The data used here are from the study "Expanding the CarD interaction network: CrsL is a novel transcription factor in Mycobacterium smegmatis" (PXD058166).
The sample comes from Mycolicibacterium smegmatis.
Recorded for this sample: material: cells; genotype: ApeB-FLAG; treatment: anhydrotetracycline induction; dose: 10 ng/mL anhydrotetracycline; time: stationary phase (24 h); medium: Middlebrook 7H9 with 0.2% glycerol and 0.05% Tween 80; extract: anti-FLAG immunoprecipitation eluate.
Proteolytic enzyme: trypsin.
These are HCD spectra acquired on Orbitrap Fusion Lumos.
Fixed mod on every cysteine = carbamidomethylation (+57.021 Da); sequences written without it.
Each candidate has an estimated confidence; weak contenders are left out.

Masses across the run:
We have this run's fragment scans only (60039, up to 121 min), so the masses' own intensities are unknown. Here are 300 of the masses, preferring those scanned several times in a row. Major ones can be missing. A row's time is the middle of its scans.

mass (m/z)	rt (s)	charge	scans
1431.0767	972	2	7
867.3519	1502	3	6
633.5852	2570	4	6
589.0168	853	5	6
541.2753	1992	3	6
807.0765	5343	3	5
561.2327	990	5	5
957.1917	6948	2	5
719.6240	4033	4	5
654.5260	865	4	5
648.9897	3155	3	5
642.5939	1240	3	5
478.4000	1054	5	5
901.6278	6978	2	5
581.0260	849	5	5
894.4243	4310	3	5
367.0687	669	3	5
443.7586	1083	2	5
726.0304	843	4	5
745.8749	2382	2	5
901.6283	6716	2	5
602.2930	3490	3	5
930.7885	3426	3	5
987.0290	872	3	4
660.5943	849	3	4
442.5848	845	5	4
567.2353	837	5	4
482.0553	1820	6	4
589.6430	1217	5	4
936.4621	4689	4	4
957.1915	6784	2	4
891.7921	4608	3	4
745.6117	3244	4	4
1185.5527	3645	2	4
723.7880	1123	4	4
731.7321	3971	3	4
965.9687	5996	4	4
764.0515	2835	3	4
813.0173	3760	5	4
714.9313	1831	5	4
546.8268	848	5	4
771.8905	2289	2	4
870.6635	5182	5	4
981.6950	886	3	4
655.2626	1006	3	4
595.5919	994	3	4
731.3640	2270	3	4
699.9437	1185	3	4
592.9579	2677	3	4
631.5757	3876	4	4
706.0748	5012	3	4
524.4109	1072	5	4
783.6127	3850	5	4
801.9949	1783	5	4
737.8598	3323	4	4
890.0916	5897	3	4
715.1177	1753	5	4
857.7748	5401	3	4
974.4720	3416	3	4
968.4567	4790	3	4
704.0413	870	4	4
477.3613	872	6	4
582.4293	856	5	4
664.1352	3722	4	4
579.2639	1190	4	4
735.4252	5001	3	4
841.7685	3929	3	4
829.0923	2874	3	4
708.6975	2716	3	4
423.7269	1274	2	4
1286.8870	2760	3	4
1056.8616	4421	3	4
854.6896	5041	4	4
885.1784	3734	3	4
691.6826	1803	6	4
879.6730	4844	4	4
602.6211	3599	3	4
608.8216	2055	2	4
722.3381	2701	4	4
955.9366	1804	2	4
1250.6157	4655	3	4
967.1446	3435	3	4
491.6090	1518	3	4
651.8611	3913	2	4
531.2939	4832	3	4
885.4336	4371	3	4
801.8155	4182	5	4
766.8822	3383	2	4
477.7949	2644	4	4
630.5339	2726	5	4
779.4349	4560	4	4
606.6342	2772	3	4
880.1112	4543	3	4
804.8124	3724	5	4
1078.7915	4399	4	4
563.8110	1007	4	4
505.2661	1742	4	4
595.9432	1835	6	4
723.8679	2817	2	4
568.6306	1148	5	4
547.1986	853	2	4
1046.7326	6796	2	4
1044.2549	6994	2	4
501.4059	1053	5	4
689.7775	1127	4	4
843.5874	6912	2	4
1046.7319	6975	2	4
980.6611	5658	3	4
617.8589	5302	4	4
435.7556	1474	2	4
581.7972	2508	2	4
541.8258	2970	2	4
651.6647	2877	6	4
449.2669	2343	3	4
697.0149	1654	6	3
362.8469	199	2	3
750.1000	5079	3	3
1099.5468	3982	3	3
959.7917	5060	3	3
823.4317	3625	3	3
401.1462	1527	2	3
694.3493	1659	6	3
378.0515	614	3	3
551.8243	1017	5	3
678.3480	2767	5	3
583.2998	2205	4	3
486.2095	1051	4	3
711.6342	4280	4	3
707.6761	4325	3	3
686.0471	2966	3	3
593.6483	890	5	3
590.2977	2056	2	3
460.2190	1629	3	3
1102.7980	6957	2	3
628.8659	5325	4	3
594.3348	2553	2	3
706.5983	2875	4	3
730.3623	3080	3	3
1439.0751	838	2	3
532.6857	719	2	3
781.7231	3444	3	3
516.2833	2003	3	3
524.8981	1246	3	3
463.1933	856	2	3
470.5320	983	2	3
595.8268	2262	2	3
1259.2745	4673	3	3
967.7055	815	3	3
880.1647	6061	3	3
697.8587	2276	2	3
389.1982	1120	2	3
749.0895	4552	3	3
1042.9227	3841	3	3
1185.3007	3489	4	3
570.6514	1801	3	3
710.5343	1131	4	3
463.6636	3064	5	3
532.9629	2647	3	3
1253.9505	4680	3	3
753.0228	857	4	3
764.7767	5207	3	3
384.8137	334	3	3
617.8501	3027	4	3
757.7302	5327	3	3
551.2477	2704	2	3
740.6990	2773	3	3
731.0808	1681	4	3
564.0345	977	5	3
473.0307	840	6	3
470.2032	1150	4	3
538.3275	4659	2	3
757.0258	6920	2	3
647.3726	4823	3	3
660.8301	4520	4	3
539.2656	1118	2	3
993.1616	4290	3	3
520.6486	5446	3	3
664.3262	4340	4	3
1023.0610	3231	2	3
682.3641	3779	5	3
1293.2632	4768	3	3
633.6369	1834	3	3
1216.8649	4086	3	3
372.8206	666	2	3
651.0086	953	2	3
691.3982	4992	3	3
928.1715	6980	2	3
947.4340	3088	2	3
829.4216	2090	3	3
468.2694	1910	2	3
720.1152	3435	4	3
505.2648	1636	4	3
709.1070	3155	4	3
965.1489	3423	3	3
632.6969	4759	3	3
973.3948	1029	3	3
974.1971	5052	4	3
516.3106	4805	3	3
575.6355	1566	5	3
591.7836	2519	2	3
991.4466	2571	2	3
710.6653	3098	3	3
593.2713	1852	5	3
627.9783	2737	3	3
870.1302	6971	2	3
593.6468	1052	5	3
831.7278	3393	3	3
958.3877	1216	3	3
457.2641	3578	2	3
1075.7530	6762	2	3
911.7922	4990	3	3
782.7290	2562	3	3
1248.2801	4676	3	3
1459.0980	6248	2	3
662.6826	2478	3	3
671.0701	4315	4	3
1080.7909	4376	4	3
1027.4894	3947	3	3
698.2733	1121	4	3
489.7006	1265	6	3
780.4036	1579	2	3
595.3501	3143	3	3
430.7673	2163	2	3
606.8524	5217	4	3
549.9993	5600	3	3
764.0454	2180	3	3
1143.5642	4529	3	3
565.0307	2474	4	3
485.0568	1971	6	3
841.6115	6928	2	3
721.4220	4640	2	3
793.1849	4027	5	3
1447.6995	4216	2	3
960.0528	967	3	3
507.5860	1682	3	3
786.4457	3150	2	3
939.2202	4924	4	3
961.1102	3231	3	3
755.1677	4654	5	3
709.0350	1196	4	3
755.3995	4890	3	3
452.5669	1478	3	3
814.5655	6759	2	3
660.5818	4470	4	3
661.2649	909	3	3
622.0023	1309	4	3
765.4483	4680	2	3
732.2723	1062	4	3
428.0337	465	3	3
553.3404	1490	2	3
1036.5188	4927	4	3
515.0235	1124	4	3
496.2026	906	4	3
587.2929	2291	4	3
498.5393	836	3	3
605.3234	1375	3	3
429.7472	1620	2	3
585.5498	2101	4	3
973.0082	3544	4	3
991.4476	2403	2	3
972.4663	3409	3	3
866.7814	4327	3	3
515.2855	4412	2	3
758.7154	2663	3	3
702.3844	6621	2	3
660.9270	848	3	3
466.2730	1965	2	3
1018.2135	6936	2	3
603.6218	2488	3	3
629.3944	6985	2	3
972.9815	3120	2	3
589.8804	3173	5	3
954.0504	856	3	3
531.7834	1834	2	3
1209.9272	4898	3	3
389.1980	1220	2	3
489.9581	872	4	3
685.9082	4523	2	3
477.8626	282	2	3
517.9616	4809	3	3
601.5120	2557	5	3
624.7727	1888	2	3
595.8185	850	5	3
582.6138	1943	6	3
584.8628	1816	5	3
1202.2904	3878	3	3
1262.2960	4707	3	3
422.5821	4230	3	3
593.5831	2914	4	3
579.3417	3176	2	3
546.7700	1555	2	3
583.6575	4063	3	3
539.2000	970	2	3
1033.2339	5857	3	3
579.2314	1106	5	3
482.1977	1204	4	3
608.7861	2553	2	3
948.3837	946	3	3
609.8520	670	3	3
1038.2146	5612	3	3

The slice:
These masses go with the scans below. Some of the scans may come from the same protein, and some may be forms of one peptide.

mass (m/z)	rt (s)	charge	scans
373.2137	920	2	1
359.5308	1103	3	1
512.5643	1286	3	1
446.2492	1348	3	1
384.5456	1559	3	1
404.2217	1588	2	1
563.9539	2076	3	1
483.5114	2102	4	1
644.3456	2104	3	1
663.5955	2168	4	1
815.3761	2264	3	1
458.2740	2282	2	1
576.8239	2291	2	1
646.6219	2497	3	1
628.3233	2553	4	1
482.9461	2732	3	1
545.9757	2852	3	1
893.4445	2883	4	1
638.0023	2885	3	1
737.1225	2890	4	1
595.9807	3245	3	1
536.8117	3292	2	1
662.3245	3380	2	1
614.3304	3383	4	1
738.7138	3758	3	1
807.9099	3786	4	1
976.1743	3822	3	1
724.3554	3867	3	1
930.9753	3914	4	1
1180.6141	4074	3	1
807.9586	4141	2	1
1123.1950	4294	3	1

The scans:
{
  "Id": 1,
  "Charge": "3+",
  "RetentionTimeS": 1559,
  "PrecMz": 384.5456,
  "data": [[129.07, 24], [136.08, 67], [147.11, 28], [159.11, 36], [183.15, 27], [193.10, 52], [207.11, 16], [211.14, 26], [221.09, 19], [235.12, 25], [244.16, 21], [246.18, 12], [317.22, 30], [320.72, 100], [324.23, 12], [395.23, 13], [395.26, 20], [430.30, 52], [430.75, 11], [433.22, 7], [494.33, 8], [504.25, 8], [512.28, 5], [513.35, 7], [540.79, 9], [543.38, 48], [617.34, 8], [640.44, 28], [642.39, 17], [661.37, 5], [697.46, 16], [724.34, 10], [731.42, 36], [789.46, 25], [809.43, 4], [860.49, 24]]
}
Assignment: AGYAFERIPK (secure, 99%)
Source protein: Proteasome-associated ATPase (mpa, A0QZ54)
Labelled peaks: b2 = 129.07 | immonium Y = 136.08 | y1 = 147.11 | y2 = 244.16 | y6 2+ = 395.23 | y7 2+ = 430.75 | int. FER = 433.22 | int. AFER = 504.25 | y8 2+ = 512.28 | y4 = 513.35 | y9 2+ = 540.79 | y5 = 642.39 | y6 = 789.46 | y7 = 860.49

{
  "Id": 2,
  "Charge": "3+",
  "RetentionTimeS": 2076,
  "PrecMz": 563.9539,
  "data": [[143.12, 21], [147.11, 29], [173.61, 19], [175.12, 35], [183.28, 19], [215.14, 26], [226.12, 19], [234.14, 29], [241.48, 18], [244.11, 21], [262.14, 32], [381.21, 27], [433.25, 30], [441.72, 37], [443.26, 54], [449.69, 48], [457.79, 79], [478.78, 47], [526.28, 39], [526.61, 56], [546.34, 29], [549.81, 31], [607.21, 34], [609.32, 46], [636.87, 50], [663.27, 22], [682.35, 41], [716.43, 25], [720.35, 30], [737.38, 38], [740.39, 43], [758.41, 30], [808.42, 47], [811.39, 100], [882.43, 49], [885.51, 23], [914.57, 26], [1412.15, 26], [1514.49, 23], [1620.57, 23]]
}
Assignment: IERPDAEAAQDIFSK (secure, 99%)
Source protein: Proteasome-associated ATPase (mpa, A0QZ54)
Labelled peaks: y1 = 147.11 | a2 = 215.14 | y2 = 234.14 | y3 = 381.21 | b8 2+ = 441.72 | y5 = 609.32 | b6 = 682.35 | y6-NH3 = 720.35 | y6 = 737.38 | y7 = 808.42 | b7 = 811.39 | b8 = 882.43

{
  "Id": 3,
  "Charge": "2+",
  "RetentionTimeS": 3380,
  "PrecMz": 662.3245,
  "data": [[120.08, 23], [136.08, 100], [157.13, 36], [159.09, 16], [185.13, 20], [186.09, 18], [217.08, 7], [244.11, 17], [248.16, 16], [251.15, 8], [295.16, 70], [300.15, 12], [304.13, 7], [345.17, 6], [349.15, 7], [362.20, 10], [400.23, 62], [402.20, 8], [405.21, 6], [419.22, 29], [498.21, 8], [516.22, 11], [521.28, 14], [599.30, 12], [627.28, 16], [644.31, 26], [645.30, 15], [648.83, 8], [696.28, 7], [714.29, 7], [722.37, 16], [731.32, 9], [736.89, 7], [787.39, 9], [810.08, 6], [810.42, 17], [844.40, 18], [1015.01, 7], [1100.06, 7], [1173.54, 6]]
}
Assignment: AIDTESNLGQYL (probable, 90%)
Source protein: Proteasome-associated ATPase (mpa, A0QZ54)
Labelled peaks: immonium Y = 136.08 | a2 = 157.13 | b2 = 185.13 | y2 = 295.16 | b3 = 300.15 | int. GQY = 349.15 | y3-H2O = 405.21 | b7-NH3 = 714.29 | b7 = 731.32 | b8 = 844.40

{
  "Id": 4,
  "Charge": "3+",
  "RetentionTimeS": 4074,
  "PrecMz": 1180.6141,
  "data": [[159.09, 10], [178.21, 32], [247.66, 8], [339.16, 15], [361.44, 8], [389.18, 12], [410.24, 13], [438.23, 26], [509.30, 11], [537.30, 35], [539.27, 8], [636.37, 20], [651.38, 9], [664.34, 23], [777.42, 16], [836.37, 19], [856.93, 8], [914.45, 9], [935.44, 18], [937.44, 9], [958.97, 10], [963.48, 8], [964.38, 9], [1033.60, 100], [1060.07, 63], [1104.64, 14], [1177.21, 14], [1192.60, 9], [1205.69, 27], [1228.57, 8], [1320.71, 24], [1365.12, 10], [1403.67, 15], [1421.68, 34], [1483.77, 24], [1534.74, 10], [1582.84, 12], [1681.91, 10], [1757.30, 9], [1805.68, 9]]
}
Assignment: AHGGELVLGEEVTEPPSGVVVYDTAPTALLSIYR (probable, 90%)
Source protein: P49 protein (MSMEG_2377, A0QUY1)
Labelled peaks: int. PPSG = 339.16 | int. PPSGV = 438.23 | int. PPSGVV = 537.30 | y5 = 651.38 | b7 = 664.34 | b8 = 777.42 | b10 = 963.48 | y9 = 1033.60 | y20 2+ = 1060.07 | y10 = 1104.64 | y11 = 1205.69 | y12 = 1320.71 | b14-H2O = 1403.67 | b14 = 1421.68 | y13 = 1483.77 | y14 = 1582.84 | y15 = 1681.91

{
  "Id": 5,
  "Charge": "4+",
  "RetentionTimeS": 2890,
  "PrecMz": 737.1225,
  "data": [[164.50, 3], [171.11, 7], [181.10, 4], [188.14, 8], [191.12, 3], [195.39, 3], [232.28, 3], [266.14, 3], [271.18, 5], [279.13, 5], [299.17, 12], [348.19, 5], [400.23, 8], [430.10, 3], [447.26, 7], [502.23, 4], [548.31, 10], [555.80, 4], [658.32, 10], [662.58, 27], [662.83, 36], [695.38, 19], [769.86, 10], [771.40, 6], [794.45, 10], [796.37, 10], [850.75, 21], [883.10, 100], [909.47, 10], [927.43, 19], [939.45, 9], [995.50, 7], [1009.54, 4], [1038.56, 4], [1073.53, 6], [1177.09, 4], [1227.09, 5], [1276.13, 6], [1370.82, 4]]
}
Assignment: LGQPPSGYGVLLATHDDDTVDVFTSGRK (probable, 90%)
Source protein: Proteasome-associated ATPase (mpa, A0QZ54)
Labelled peaks: b2 = 171.11 | a3 = 271.18 | b3 = 299.17 | y6 2+ = 348.19 | y4 = 447.26 | int. PPSGY = 502.23 | y5 = 548.31 | y25 4+ = 662.58 | y25 4+ M+1 = 662.83 | y6 = 695.38 | y7 = 794.45 | y14 2+ = 796.37 | y24 3+ = 850.75 | y25 3+ = 883.10 | y8 = 909.47 | b10-NH3 = 939.45 | y18 2+ = 995.50 | y20 2+ = 1073.53 | y23 2+ = 1227.09

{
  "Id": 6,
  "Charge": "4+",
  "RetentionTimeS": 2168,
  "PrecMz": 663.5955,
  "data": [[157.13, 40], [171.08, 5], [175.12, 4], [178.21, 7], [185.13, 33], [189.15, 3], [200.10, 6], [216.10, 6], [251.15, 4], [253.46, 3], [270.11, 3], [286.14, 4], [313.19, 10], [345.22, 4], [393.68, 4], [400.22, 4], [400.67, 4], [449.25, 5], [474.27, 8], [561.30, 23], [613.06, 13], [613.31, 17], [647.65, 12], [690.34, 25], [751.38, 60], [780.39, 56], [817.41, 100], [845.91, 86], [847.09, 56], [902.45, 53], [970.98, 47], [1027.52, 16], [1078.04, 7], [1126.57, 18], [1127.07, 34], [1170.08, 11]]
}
Assignment: LAQSPTLHLGGSREQMALAESEVAR (secure, 99%)
Source protein: P49 protein (MSMEG_2377, A0QUY1)
Labelled peaks: a2 = 157.13 | y1 = 175.12 | b2 = 185.13 | int. AQ = 200.10 | int. QS = 216.10 | int. LH = 251.15 | int. SPT = 286.14 | b3 = 313.19 | y3 = 345.22 | b4 = 400.22 | int. PTLH = 449.25 | y4 = 474.27 | y5 = 561.30 | y18 3+ = 647.65 | y6 = 690.34 | y21 3+ = 751.38 | y22 3+ = 780.39 | y16 2+ = 845.91 | y17 2+ = 902.45 | y18 2+ = 970.98 | y19 2+ = 1027.52 | y20 2+ = 1078.04 | y21 2+ = 1126.57 | y21 2+ M+1 = 1127.07 | y22 2+ = 1170.08

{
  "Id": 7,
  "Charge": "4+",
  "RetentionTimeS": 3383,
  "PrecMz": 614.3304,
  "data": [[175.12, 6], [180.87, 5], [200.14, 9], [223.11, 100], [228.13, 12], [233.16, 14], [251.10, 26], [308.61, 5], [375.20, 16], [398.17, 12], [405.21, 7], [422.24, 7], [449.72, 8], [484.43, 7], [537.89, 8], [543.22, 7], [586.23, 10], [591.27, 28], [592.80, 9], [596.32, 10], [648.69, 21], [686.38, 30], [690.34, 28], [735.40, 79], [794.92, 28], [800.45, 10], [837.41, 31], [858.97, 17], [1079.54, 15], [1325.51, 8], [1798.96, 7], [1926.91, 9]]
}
Assignment: SYFLNIKGPELLNKFVGETER (secure, 99%)
Source protein: Proteasome-associated ATPase (mpa, A0QZ54)
Labelled peaks: y1 = 175.12 | int. LN-CO = 200.14 | a2 = 223.11 | int. LN = 228.13 | b2 = 251.10 | int. FLN = 375.20 | b3 = 398.17 | y3 = 405.21 | y5 = 591.27 | y17 3+ = 648.69 | y18 3+ = 686.38 | y6 = 690.34 | y19 3+ = 735.40 | y14 2+ = 794.92 | b14-H2O 2+ = 800.45 | y7 = 837.41 | y15 2+ = 858.97 | y9 = 1079.54

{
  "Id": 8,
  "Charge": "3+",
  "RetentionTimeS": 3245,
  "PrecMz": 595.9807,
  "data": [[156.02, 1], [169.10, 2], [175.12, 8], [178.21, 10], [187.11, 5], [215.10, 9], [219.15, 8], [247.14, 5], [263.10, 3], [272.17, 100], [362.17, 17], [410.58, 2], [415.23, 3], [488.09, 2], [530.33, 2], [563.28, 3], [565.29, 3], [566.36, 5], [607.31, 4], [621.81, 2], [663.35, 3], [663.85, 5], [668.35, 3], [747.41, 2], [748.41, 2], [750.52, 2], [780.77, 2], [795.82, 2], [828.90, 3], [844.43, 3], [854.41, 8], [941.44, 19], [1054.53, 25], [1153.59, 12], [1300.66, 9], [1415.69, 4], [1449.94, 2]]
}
Assignment: VDFVLSGEIPWRDPR (probable, 90%)
Source protein: P49 protein (MSMEG_2377, A0QUY1)
Labelled peaks: y1 = 175.12 | a2 = 187.11 | b2 = 215.10 | int. FV-CO = 219.15 | int. FV = 247.14 | int. DF = 263.10 | y2 = 272.17 | b3 = 362.17 | y11 2+ = 663.35 | y11 2+ M+1 = 663.85

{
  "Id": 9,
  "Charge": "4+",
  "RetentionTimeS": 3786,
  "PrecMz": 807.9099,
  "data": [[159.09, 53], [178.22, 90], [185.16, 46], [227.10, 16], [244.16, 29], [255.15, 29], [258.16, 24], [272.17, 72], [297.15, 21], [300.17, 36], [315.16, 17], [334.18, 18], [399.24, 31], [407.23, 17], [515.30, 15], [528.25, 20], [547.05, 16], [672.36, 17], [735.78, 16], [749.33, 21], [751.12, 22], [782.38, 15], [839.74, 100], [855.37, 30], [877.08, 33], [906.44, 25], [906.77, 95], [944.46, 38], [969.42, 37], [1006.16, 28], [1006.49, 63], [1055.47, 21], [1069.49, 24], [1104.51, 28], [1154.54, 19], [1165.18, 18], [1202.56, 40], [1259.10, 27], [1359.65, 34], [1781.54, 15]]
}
Assignment: IVWLAEPLVAAKDLPDEPTDYFDDSRPR (probable, 90%)
Source protein: Proteasome-associated ATPase (mpa, A0QZ54)
Labelled peaks: immonium W = 159.09 | a2 = 185.16 | int. EP = 227.10 | y4 2+ = 258.16 | int. WL-CO = 272.17 | int. WL = 300.17 | int. AKD = 315.16 | b3 = 399.24 | y4 = 515.30 | y8 2+ = 528.25 | y12 2+ = 749.33 | y22 3+ = 839.74 | y14 2+ = 855.37 | y24 3+ = 906.44 | y16 2+ = 969.42 | y26 3+ = 1006.16 | y26 3+ M+1 = 1006.49 | y8 = 1055.47 | y19 2+ = 1104.51 | y22 2+ = 1259.10

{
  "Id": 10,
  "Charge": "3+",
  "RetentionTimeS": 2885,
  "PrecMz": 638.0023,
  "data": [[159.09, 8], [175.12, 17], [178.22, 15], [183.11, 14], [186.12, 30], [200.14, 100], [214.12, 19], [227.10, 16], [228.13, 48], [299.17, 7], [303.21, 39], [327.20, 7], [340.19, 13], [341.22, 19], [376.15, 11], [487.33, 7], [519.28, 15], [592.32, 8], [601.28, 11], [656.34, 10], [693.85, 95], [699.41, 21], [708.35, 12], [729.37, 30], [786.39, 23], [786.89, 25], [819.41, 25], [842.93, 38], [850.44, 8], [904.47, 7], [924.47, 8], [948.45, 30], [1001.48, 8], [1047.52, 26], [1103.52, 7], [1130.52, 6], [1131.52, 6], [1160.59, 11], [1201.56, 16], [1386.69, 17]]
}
Assignment: NLLNAPEIVEWNTDKR (secure, 99%)
Source protein: O-ureido-D-serine cyclo-ligase (MSMEI_3028, I7G1A1)
Labelled peaks: immonium W = 159.09 | y1 = 175.12 | a2 = 200.14 | int. PE = 227.10 | b2 = 228.13 | int. LNA = 299.17 | y2 = 303.21 | int. PEI = 340.19 | b3 = 341.22 | y4 = 519.28 | y11 2+ = 693.85 | y12 2+ = 729.37 | y13 2+ = 786.39 | y13 2+ M+1 = 786.89 | y6 = 819.41 | y14 2+ = 842.93 | y7 = 948.45 | y8 = 1047.52 | y9 = 1160.59 | y11 = 1386.69

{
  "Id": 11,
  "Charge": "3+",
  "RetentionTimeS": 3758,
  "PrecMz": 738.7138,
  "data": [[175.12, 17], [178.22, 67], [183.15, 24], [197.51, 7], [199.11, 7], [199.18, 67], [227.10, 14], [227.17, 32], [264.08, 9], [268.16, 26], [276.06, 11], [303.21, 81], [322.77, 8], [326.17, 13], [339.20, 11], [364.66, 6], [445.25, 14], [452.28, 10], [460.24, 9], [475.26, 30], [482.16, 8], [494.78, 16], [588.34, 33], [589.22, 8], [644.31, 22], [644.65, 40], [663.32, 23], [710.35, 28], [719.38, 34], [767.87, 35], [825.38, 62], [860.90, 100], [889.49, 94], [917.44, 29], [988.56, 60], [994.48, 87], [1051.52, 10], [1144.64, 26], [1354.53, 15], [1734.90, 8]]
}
Assignment: LLGPLADDCDGVVGLMLGDKR (secure, 99%)
Source protein: P49 protein (MSMEG_2377, A0QUY1)
Labelled peaks: y1 = 175.12 | a2 = 199.18 | b2 = 227.17 | int. LGP = 268.16 | int. DC = 276.06 | y2 = 303.21 | int. GPLA = 339.20 | y8 2+ = 445.25 | y4 = 475.26 | y9 2+ = 494.78 | y5 = 588.34 | y18 3+ = 644.31 | y18 3+ M+1 = 644.65 | y19 3+ = 663.32 | y13 2+ = 710.35 | y6 = 719.38 | y14 2+ = 767.87 | y15 2+ = 825.38 | y16 2+ = 860.90 | y8 = 889.49 | y17 2+ = 917.44 | y9 = 988.56 | y19 2+ = 994.48 | y11 = 1144.64

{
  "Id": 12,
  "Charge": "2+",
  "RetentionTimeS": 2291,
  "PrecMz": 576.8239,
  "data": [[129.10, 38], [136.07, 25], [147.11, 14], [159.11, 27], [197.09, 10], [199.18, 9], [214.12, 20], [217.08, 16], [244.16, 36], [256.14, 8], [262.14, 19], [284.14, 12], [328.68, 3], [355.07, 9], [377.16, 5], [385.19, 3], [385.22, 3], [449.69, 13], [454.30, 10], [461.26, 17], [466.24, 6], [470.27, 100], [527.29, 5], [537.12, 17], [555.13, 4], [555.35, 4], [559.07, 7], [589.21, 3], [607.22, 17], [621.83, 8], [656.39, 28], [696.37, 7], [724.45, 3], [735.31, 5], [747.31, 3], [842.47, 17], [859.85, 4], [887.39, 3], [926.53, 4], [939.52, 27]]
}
Assignment: VNPWTTPIPK (secure, 99%)
Source protein: P49 protein (MSMEG_2377, A0QUY1)
Labelled peaks: y1-H2O = 129.10 | y1 = 147.11 | b2-NH3 = 197.09 | b2 = 214.12 | y2 = 244.16 | int. PW-CO = 256.14 | int. PW = 284.14 | int. PWT = 385.19 | y4 = 454.30 | y8-H2O 2+ = 461.26 | y8 2+ = 470.27 | y9 2+ = 527.29 | y5 = 555.35 | y6 = 656.39 | int. PWTTPI = 696.37 | y7 = 842.47 | y8 = 939.52

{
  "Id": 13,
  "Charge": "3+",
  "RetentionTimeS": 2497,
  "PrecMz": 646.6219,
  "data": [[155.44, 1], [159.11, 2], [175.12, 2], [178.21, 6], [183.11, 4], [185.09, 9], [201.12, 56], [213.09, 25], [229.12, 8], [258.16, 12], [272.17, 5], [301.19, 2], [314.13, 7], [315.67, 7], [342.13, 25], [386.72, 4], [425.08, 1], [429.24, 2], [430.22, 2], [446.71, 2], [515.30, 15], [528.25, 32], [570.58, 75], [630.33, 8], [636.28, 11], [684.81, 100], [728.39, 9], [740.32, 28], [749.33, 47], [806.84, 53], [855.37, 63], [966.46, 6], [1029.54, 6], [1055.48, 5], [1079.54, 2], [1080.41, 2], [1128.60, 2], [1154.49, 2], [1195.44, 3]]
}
Relative to scan 9, the neutral mass is about 1290.77 Da lighter. The peaks in common include that scan's y4, y4 2+, y8, y8 2+, y12 2+ and y14 2+.
Assignment: DLPDEPTDYFDDSRPR (secure, 99%)
Source protein: Proteasome-associated ATPase (mpa, A0QZ54)
Labelled peaks: y1 = 175.12 | int. PD-CO = 185.09 | a2 = 201.12 | int. PD = 213.09 | b2 = 229.12 | y4 2+ = 258.16 | y2 = 272.17 | int. PTD = 314.13 | y5 2+ = 315.67 | int. PDE = 342.13 | y7 2+ = 446.71 | y4 = 515.30 | y8 2+ = 528.25 | y14 3+ = 570.58 | y5 = 630.33 | y10 2+ = 636.28 | y11 2+ = 684.81 | y12-H2O 2+ = 740.32 | y12 2+ = 749.33 | y13 2+ = 806.84 | y14 2+ = 855.37 | y8 = 1055.48
Likely co-fragmented peptide: AASDVTGHAVGIMADLQGPK/3 at m/z 646.66, with y3 = 301.19 | y4 = 429.24 | y7 = 728.39 | b11 = 966.46 | y10 = 1029.54 | b12 = 1079.54 | y11 = 1128.60

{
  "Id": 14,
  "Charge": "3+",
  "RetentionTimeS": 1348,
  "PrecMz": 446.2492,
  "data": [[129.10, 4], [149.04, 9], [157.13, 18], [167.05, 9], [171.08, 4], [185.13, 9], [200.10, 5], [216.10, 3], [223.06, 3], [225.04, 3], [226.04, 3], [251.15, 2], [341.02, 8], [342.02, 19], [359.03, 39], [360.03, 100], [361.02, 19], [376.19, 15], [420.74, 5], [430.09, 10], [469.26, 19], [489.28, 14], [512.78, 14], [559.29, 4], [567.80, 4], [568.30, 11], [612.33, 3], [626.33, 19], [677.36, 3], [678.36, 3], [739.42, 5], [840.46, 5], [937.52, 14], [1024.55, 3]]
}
Against scan 6, this peptide measures about 1314.63 Da lighter. Shared peaks include scan 6's b2. Moved by the same mass, divided by the ion's charge: scan 6's y20 2+ to 420.74 (y8 2+ here), y21 2+ to 469.26 (y9 2+ here), y22 2+ to 512.78 (y10 2+ here).
Assignment: LAQSPTLHLGGSR (secure, 99%)
Source protein: P49 protein (MSMEG_2377, A0QUY1)
Labelled peaks: a2 = 157.13 | b2 = 185.13 | y4 = 376.19 | y8 2+ = 420.74 | y9 2+ = 469.26 | y5 = 489.28 | y10 2+ = 512.78 | y11-H2O 2+ = 567.80 | y11-NH3 2+ = 568.30 | y12 2+ = 612.33 | y6 = 626.33 | y7 = 739.42 | y8 = 840.46 | y9 = 937.52 | y10 = 1024.55

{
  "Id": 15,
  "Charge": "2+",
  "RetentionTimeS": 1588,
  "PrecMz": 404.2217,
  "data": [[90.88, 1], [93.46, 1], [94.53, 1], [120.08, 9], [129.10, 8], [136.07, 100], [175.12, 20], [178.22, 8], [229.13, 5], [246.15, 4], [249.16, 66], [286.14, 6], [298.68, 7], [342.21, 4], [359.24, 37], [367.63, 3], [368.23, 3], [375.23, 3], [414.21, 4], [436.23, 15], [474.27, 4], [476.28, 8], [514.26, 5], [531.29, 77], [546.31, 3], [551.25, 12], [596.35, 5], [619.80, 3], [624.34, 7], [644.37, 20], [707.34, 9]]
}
Assignment: YLGDLAR (secure, 99%)
Source protein: O-ureido-D-serine cyclo-ligase (MSMEI_3028, I7G1A1)
Labelled peaks: immonium Y = 136.07 | y1 = 175.12 | y2-NH3 = 229.13 | y2 = 246.15 | a2 = 249.16 | int. LGD = 286.14 | y3-NH3 = 342.21 | y3 = 359.24 | y4 = 474.27 | y5-NH3 = 514.26 | y5 = 531.29 | y6 = 644.37

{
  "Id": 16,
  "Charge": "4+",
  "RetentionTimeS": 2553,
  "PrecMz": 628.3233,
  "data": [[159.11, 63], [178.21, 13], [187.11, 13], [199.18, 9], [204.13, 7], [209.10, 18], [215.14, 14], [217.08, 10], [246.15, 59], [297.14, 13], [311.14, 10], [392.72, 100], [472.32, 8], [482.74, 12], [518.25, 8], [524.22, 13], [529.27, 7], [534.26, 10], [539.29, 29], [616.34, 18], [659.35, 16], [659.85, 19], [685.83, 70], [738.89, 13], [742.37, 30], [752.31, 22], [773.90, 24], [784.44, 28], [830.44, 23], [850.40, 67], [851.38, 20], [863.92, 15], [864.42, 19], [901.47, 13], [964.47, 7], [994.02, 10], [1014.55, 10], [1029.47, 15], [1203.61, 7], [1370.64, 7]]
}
Assignment: HAEWPMVLAASPHIADPGRIDAR (probable, 90%)
Source protein: P49 protein (MSMEG_2377, A0QUY1)
Labelled peaks: b2 = 209.10 | y2 = 246.15 | b5 2+ = 311.14 | y7 2+ = 392.72 | b8 2+ = 482.74 | b9 2+ = 518.25 | b4 = 524.22 | int. PHIAD = 534.26 | int. PGRID = 539.29 | y12 2+ = 659.35 | y12 2+ M+1 = 659.85 | b6 = 752.31 | y15 2+ = 773.90 | y7 = 784.44 | y16 2+ = 830.44 | b7 = 851.38 | b16 2+ = 863.92 | b16 2+ M+1 = 864.42 | b8 = 964.47 | y19 2+ = 994.02 | y11-NH3 = 1203.61

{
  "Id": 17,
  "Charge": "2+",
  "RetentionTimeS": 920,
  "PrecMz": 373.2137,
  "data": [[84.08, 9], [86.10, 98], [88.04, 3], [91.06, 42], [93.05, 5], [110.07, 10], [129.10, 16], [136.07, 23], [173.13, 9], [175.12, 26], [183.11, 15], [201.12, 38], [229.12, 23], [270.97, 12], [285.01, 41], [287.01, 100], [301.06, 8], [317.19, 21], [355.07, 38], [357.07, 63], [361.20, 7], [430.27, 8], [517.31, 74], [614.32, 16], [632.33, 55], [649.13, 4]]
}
Assignment: IDSLAAR (secure, 98%)
Source protein: Proteasome-associated ATPase (mpa, A0QZ54)
Labelled peaks: immonium L/I = 86.10 | immonium D = 88.04 | y1 = 175.12 | a2 = 201.12 | b2 = 229.12 | y3 = 317.19 | y4 = 430.27 | y5 = 517.31 | y6-H2O = 614.32 | y6 = 632.33

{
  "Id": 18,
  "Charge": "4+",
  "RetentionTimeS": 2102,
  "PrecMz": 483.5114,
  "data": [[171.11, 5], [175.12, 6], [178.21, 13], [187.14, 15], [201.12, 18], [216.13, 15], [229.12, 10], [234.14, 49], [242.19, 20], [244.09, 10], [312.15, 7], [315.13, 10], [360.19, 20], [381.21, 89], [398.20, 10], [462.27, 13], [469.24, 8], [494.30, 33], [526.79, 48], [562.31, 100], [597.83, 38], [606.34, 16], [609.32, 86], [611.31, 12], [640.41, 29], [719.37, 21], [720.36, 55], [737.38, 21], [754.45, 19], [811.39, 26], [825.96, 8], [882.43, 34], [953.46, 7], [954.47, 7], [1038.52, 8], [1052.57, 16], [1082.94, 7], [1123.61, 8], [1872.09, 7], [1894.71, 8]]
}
Against scan 2, this peptide measures about 241.18 Da heavier. Shared peaks include that scan's y2, y3, y5 and y6. Moved by the same mass, divided by the ion's charge: scan 2's b7 to 1052.57 (b9 here), b8 to 1123.61 (b10 here), b8 2+ to 562.31 (b10 2+ here).
Assignment: IKIERPDAEAAQDIFSK (secure, 99%)
Source protein: Proteasome-associated ATPase (mpa, A0QZ54)
Labelled peaks: int. DI-CO = 201.12 | y2-H2O = 216.13 | int. DI = 229.12 | y2 = 234.14 | b2 = 242.19 | int. QD = 244.09 | int. AQD = 315.13 | y6-H2O 2+ = 360.19 | y3 = 381.21 | b8 2+ = 462.27 | y4 = 494.30 | b9 2+ = 526.79 | b10 2+ = 562.31 | b11 2+ = 597.83 | y5 = 609.32 | b5 = 640.41 | b13 2+ = 719.37 | y6-NH3 = 720.36 | y6 = 737.38 | b9 = 1052.57 | b10 = 1123.61

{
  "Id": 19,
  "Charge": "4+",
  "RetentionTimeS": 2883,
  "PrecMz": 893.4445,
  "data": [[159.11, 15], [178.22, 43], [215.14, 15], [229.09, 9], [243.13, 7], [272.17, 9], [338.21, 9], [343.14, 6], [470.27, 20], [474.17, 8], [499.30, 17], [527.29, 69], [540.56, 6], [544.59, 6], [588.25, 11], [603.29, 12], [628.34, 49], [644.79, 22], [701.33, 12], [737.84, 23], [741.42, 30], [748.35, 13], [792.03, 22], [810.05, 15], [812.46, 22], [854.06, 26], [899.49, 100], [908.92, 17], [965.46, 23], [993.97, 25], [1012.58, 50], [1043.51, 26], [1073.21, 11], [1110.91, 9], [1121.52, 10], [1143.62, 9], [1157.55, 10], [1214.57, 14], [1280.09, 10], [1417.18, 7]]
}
Assignment: SVPASQMSHHNANLIGGDIGVGGNNMISALTGPTPR (probable, 90%)
Source protein: P49 protein (MSMEG_2377, A0QUY1)
Labelled peaks: a2 = 159.11 | int. LT = 215.14 | int. NN = 229.09 | y2 = 272.17 | int. GGNN = 343.14 | y4 = 470.27 | y5 = 527.29 | y6 = 628.34 | b14 2+ = 737.84 | y7 = 741.42 | b25 3+ = 810.05 | y8 = 812.46 | y9 = 899.49 | b18 2+ = 908.92 | b19 2+ = 965.46 | b20 2+ = 993.97 | y10 = 1012.58 | b21 2+ = 1043.51 | y11 = 1143.62 | b24 2+ = 1157.55 | b25 2+ = 1214.57 | b26 2+ = 1280.09

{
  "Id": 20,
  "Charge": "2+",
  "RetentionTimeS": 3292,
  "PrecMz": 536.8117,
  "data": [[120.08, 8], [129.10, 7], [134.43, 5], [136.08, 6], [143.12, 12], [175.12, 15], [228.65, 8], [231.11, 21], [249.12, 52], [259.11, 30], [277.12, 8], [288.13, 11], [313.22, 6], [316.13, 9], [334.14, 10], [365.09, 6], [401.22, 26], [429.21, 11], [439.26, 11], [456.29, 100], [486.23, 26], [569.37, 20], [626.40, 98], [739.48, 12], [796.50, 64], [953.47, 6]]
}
Assignment: EFGLGLPALR (secure, 99%)
Source protein: P49 protein (MSMEG_2377, A0QUY1)
Labelled peaks: immonium F = 120.08 | y1 = 175.12 | a2 = 249.12 | b2-H2O = 259.11 | b2 = 277.12 | b3-H2O = 316.13 | b3 = 334.14 | b4-H2O = 429.21 | y4-NH3 = 439.26 | y4 = 456.29 | b5-H2O = 486.23 | y5 = 569.37 | y6 = 626.40 | y7 = 739.48 | y8 = 796.50

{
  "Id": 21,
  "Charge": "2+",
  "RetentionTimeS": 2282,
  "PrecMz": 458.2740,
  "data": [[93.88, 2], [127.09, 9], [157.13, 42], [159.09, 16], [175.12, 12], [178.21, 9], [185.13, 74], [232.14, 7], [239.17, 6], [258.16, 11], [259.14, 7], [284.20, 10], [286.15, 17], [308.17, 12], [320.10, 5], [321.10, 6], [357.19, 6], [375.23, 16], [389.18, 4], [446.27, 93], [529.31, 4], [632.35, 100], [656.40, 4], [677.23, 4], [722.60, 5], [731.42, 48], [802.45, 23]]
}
Assignment: LAVWAVTR (secure, 99%)
Source protein: O-ureido-D-serine cyclo-ligase (MSMEI_3028, I7G1A1)
Labelled peaks: a2 = 157.13 | immonium W = 159.09 | y1 = 175.12 | b2 = 185.13 | int. VW-CO = 258.16 | y2-NH3 = 259.14 | b3 = 284.20 | int. VW = 286.15 | y5-NH3 2+ = 308.17 | int. AVW = 357.19 | y3 = 375.23 | y4 = 446.27 | y5 = 632.35 | y6 = 731.42 | y7 = 802.45

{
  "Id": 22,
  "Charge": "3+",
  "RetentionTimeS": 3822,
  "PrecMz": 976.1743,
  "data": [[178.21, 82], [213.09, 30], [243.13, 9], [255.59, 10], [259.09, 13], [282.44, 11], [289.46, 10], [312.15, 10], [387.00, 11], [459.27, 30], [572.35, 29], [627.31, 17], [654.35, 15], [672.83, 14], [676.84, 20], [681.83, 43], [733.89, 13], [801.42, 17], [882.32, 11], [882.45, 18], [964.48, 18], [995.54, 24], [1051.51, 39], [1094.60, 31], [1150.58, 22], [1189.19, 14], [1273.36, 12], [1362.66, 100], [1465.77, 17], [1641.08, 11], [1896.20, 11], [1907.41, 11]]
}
Assignment: IPKAEVEDLVLEEVPDVSYNDIGGLGR (probable, 90%)
Source protein: Proteasome-associated ATPase (mpa, A0QZ54)
Labelled peaks: int. PD = 213.09 | int. LE = 243.13 | int. EE = 259.09 | int. VPD = 312.15 | y5 = 459.27 | y6 = 572.35 | int. PKAEVE = 654.35 | y13-H2O 2+ = 672.83 | y13 2+ = 681.83 | y8 = 801.42 | b8 = 882.45 | y9 = 964.48 | b9 = 995.54 | y10 = 1051.51 | b10 = 1094.60 | y11 = 1150.58 | y13 = 1362.66 | b13 = 1465.77

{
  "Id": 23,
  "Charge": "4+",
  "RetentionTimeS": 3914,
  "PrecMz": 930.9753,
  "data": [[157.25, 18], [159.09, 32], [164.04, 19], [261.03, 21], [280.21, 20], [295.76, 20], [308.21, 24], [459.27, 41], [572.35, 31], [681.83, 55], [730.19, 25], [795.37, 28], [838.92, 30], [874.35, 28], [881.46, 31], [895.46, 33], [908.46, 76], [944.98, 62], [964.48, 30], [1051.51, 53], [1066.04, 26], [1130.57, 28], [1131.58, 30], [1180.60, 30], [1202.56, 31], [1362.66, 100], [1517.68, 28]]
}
Against scan 22, this peptide measures about 794.37 Da heavier. Recurring here: that scan's y5, y6, y9, y10, y13 and y13 2+.
Assignment: AGYAFERIPKAEVEDLVLEEVPDVSYNDIGGLGR (probable, 90%)
Source protein: Proteasome-associated ATPase (mpa, A0QZ54)
Labelled peaks: y5 = 459.27 | y6 = 572.35 | y13 2+ = 681.83 | b7 = 795.37 | b15 2+ = 838.92 | b16 2+ = 895.46 | b8 = 908.46 | b17 2+ = 944.98 | y9 = 964.48 | y10 = 1051.51 | b19 2+ = 1066.04 | b20 2+ = 1130.57 | y13 = 1362.66

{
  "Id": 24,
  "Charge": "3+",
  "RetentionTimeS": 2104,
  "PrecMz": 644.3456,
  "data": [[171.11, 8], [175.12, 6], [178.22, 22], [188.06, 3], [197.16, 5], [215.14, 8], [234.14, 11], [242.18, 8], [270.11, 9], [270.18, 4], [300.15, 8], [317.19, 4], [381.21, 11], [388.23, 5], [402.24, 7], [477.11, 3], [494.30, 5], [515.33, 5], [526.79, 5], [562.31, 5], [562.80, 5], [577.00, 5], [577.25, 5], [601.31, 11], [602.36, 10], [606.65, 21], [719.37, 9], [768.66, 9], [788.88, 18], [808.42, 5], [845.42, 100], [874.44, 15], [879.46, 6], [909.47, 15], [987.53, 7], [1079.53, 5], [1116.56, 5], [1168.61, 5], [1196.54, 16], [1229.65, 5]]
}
Same neutral mass as scan 18, at another charge and at about the same time. Shared peaks include that scan's b2, b9 2+, b10 2+, b13 2+, y2, y3 and y4.
Assignment: IKIERPDAEAAQDIFSK (secure, 99%)
Source protein: Proteasome-associated ATPase (mpa, A0QZ54)
Labelled peaks: y2 = 234.14 | b2 = 242.18 | y3 = 381.21 | y4 = 494.30 | b9 2+ = 526.79 | b10 2+ = 562.31 | y16 3+ = 606.65 | b13 2+ = 719.37 | y14 2+ = 788.88 | y7 = 808.42 | y15 2+ = 845.42 | y8 = 879.46 | y16 2+ = 909.47 | y10 = 1079.53

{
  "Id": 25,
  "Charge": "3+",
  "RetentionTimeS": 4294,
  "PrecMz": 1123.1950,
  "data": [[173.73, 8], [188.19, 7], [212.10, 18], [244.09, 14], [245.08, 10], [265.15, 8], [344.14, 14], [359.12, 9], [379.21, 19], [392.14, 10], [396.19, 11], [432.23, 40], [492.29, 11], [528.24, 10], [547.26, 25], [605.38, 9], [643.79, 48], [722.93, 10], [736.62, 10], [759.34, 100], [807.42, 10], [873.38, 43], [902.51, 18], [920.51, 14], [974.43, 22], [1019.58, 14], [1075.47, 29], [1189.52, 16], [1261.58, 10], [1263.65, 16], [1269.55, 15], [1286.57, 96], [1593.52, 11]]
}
Assignment: IQHLLDSIVDEFAENEDLPNTTNPDDWAR (secure, 99%)
Source protein: Proteasome-associated ATPase (mpa, A0QZ54)
Labelled peaks: int. PN = 212.10 | int. EN = 244.09 | int. DE = 245.08 | int. VDE = 344.14 | int. NED = 359.12 | b3 = 379.21 | int. DEF = 392.14 | y3 = 432.23 | b4 = 492.29 | int. PNTTN = 528.24 | y4 = 547.26 | b5 = 605.38 | y11 2+ = 643.79 | y6 = 759.34 | y7 = 873.38 | b8-H2O = 902.51 | b8 = 920.51 | y8 = 974.43 | b9 = 1019.58 | y9 = 1075.47 | y10 = 1189.52 | b11 = 1263.65 | y11-NH3 = 1269.55 | y11 = 1286.57

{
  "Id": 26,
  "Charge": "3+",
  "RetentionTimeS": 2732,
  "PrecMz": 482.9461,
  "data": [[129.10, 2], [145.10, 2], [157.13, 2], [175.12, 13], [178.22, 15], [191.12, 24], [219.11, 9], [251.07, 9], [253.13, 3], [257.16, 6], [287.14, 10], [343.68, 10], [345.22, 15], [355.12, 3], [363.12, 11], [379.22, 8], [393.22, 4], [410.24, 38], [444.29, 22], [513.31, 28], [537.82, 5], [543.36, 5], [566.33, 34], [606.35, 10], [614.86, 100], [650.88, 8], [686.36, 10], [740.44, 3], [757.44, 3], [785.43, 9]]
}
Assignment: FAPGFRDLVVAVR (secure, 99%)
Source protein: P49 protein (MSMEG_2377, A0QUY1)
Labelled peaks: y1 = 175.12 | a2 = 191.12 | b2 = 219.11 | y2-NH3 = 257.16 | y3 = 345.22 | y11 3+ = 410.24 | y4 = 444.29 | y9 2+ = 537.82 | y5 = 543.36 | y10 2+ = 566.33 | y11-NH3 2+ = 606.35 | y11 2+ = 614.86 | int. PGFRDL = 686.36

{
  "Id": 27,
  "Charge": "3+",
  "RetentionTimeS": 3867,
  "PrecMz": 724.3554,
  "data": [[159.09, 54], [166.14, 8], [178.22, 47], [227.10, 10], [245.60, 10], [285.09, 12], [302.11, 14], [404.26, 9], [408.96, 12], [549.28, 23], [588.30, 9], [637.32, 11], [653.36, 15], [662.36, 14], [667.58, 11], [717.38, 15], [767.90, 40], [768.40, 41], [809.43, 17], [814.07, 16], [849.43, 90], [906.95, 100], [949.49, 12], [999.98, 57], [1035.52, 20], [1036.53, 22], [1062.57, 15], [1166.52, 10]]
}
Assignment: ATWDYTERLPEFLSWTR (secure, 99%)
Source protein: O-ureido-D-serine cyclo-ligase (MSMEI_3028, I7G1A1)
Labelled peaks: immonium W = 159.09 | int. PE = 227.10 | int. WD = 302.11 | y4 = 549.28 | y5 = 662.36 | y11 2+ = 717.38 | y12 2+ = 767.90 | y12 2+ M+1 = 768.40 | y6 = 809.43 | y13 2+ = 849.43 | y14 2+ = 906.95 | y15 2+ = 999.98 | y8 = 1035.52 | y8 M+1 = 1036.53

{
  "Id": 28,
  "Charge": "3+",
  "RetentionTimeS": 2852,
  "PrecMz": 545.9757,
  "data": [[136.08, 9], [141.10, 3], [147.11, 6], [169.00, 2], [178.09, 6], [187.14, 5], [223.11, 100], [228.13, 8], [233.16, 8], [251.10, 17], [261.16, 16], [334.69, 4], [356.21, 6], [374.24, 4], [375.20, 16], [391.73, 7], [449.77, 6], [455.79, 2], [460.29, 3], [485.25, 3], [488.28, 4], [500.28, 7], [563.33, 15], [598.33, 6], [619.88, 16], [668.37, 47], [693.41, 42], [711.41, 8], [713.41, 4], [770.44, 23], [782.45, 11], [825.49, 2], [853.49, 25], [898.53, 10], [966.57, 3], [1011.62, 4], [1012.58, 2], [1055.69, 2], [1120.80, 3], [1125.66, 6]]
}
Against scan 7, the neutral mass is about 818.39 Da lighter. The peaks in common include that scan's b2. Moved by the same mass, divided by the ion's charge: that scan's y9 to 261.16 (y2 here), y15 2+ to 449.77 (y8 2+ here).
Assignment: SYFLNIKGPELLNK (secure, 99%)
Source protein: Proteasome-associated ATPase (mpa, A0QZ54)
Labelled peaks: immonium Y = 136.08 | y1 = 147.11 | a2 = 223.11 | int. LN = 228.13 | b2 = 251.10 | y2 = 261.16 | y3 = 374.24 | int. FLN = 375.20 | y8 2+ = 449.77 | int. FLNI = 488.28 | y10 2+ = 563.33 | y11 2+ = 619.88 | y12 2+ = 693.41 | y6 = 713.41 | y7 = 770.44 | y8 = 898.53 | y9 = 1011.62 | y10 = 1125.66

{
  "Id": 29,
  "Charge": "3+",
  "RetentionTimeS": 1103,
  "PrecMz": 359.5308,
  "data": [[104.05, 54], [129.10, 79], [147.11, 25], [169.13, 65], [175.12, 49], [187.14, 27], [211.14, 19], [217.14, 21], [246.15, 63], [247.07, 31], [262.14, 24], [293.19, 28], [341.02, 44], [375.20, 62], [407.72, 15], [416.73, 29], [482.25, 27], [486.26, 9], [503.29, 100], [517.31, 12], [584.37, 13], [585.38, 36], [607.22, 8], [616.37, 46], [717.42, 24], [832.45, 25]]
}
Assignment: LMDTLKEAR (secure, 99%)
Source protein: Proteasome-associated ATPase (mpa, A0QZ54)
Labelled peaks: immonium M = 104.05 | y1 = 175.12 | a2 = 217.14 | y2 = 246.15 | int. MD = 247.07 | y3 = 375.20 | y7-H2O 2+ = 407.72 | y7 2+ = 416.73 | y8 2+ = 482.25 | y4-NH3 = 486.26 | y4 = 503.29 | y5 = 616.37 | y6 = 717.42 | y7 = 832.45

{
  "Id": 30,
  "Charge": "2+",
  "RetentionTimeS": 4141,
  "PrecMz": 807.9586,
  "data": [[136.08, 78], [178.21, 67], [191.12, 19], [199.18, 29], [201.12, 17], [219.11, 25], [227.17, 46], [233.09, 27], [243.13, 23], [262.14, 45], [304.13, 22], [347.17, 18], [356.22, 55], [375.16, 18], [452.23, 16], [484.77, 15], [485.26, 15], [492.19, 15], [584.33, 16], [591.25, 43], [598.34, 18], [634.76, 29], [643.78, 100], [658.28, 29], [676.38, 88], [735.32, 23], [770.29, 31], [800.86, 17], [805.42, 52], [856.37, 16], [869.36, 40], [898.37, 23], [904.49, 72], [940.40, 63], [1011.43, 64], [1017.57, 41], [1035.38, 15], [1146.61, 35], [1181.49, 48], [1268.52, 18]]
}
Assignment: LLELELVEPSLGFR (secure, 99%)
Source protein: O-ureido-D-serine cyclo-ligase (MSMEI_3028, I7G1A1)
Labelled peaks: a2 = 199.18 | b2 = 227.17 | b3 = 356.22 | int. LELE = 485.26 | b5 = 598.34 | y6 = 676.38 | y7 = 805.42 | y8 = 904.49 | y9 = 1017.57 | y10 = 1146.61

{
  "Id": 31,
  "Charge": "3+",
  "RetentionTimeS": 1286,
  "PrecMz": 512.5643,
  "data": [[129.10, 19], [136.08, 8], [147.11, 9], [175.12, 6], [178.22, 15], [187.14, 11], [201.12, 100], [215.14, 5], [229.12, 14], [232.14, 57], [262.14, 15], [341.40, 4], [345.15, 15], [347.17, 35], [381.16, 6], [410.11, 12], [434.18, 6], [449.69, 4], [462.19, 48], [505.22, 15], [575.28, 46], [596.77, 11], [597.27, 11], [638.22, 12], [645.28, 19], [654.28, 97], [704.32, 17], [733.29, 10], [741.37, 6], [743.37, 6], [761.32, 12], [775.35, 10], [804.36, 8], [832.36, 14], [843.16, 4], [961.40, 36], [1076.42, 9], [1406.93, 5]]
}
Assignment: DIDRTCAELDDGR (secure, 99%)
Source protein: P49 protein (MSMEG_2377, A0QUY1)
Labelled peaks: y1 = 175.12 | a2 = 201.12 | b2 = 229.12 | y2 = 232.14 | y3 = 347.17 | b6 2+ = 381.16 | y4 = 462.19 | y5 = 575.28 | y10 2+ = 596.77 | y10 2+ M+1 = 597.27 | y11-H2O 2+ = 645.28 | y11 2+ = 654.28 | y6 = 704.32 | b6 = 761.32 | y7 = 775.35 | a7 = 804.36 | b7 = 832.36 | b8 = 961.40

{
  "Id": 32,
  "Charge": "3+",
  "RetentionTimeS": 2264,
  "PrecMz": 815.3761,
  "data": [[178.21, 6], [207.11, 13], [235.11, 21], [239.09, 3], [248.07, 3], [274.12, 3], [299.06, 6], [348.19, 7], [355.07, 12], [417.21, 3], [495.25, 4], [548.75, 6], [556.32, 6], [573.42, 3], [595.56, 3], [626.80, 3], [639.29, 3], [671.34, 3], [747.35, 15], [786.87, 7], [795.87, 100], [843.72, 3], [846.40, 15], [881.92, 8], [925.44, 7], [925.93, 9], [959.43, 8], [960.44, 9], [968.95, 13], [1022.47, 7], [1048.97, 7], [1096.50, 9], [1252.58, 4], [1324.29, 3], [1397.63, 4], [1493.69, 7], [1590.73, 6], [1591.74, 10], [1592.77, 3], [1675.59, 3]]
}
Assignment: AYLCSSATPPGSGVHGMSGFYAAR (probable, 90%)
Source protein: P49 protein (MSMEG_2377, A0QUY1)
Labelled peaks: a2 = 207.11 | b2 = 235.11 | int. CS = 248.07 | int. LC = 274.12 | b3 = 348.19 | int. PPGSGV = 495.25 | y10 2+ = 548.75 | y12 2+ = 626.80 | y15 2+ = 747.35 | y16-H2O 2+ = 786.87 | y16 2+ = 795.87 | y17 2+ = 846.40 | y18 2+ = 881.92 | y19 2+ = 925.44 | y19 2+ M+1 = 925.93 | y9 = 959.43 | y20-NH3 2+ = 960.44 | y20 2+ = 968.95 | y21 2+ = 1048.97 | y10 = 1096.50 | y12 = 1252.58 | y15 = 1493.69

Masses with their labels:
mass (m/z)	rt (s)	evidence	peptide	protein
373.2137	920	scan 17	IDSLAAR	mpa
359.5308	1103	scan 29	LMDTLKEAR	mpa
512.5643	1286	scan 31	DIDRTCAELDDGR	P49 protein (A0QUY1)
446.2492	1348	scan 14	LAQSPTLHLGGSR	P49 protein (A0QUY1)
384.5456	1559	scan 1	AGYAFERIPK	mpa
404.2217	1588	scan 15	YLGDLAR	O-ureido-D-serine cyclo-ligase (I7G1A1)
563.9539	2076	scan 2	IERPDAEAAQDIFSK	mpa
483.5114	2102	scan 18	IKIERPDAEAAQDIFSK	mpa
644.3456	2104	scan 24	IKIERPDAEAAQDIFSK	mpa
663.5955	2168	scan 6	LAQSPTLHLGGSREQMALAESEVAR	P49 protein (A0QUY1)
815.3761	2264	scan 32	AYLCSSATPPGSGVHGMSGFYAAR	P49 protein (A0QUY1)
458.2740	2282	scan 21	LAVWAVTR	O-ureido-D-serine cyclo-ligase (I7G1A1)
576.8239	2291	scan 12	VNPWTTPIPK	P49 protein (A0QUY1)
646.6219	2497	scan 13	DLPDEPTDYFDDSRPR	mpa
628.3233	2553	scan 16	HAEWPMVLAASPHIADPGRIDAR	P49 protein (A0QUY1)
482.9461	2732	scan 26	FAPGFRDLVVAVR	P49 protein (A0QUY1)
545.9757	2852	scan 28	SYFLNIKGPELLNK	mpa
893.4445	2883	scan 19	SVPASQMSHHNANLIGGDIGVGGNNMISALTGPTPR	P49 protein (A0QUY1)
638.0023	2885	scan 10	NLLNAPEIVEWNTDKR	O-ureido-D-serine cyclo-ligase (I7G1A1)
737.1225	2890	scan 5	LGQPPSGYGVLLATHDDDTVDVFTSGRK	mpa
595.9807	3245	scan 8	VDFVLSGEIPWRDPR	P49 protein (A0QUY1)
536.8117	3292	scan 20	EFGLGLPALR	P49 protein (A0QUY1)
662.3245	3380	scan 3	AIDTESNLGQYL	mpa
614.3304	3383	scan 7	SYFLNIKGPELLNKFVGETER	mpa
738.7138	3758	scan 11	LLGPLADDCDGVVGLMLGDKR	P49 protein (A0QUY1)
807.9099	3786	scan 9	IVWLAEPLVAAKDLPDEPTDYFDDSRPR	mpa
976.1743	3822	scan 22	IPKAEVEDLVLEEVPDVSYNDIGGLGR	mpa
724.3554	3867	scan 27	ATWDYTERLPEFLSWTR	O-ureido-D-serine cyclo-ligase (I7G1A1)
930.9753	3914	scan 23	AGYAFERIPKAEVEDLVLEEVPDVSYNDIGGLGR	mpa
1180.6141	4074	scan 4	AHGGELVLGEEVTEPPSGVVVYDTAPTALLSIYR	P49 protein (A0QUY1)
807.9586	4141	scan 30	LLELELVEPSLGFR	O-ureido-D-serine cyclo-ligase (I7G1A1)
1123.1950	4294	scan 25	IQHLLDSIVDEFAENEDLPNTTNPDDWAR	mpa

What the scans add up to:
- Scans 1, 2, 3, 5, 7, 9, 13, 17, 18, 22, 23, 24, 25, 28 and 29: 14 peptides of Proteasome-associated ATPase (mpa, A0QZ54). These scans cover residues 67-73, 77-85, 98-125, 189-216, 230-263, 331-351, 439-455, 548-576 and 602-613 of its 613 residues.
- Scans 4, 6, 8, 11, 12, 14, 16, 19, 20, 26, 31 and 32: 12 peptides of P49 protein (MSMEG_2377, A0QUY1). These scans cover residues 102-114, 119-139, 227-260, 283-322, 325-347, 377-459 and 465-474 of its 474 residues.
- Scans 10, 15, 21, 27 and 30: 5 peptides of O-ureido-D-serine cyclo-ligase (MSMEI_3028, I7G1A1). These scans cover residues 62-78, 82-104, 239-246 and 271-284 of its 319 residues.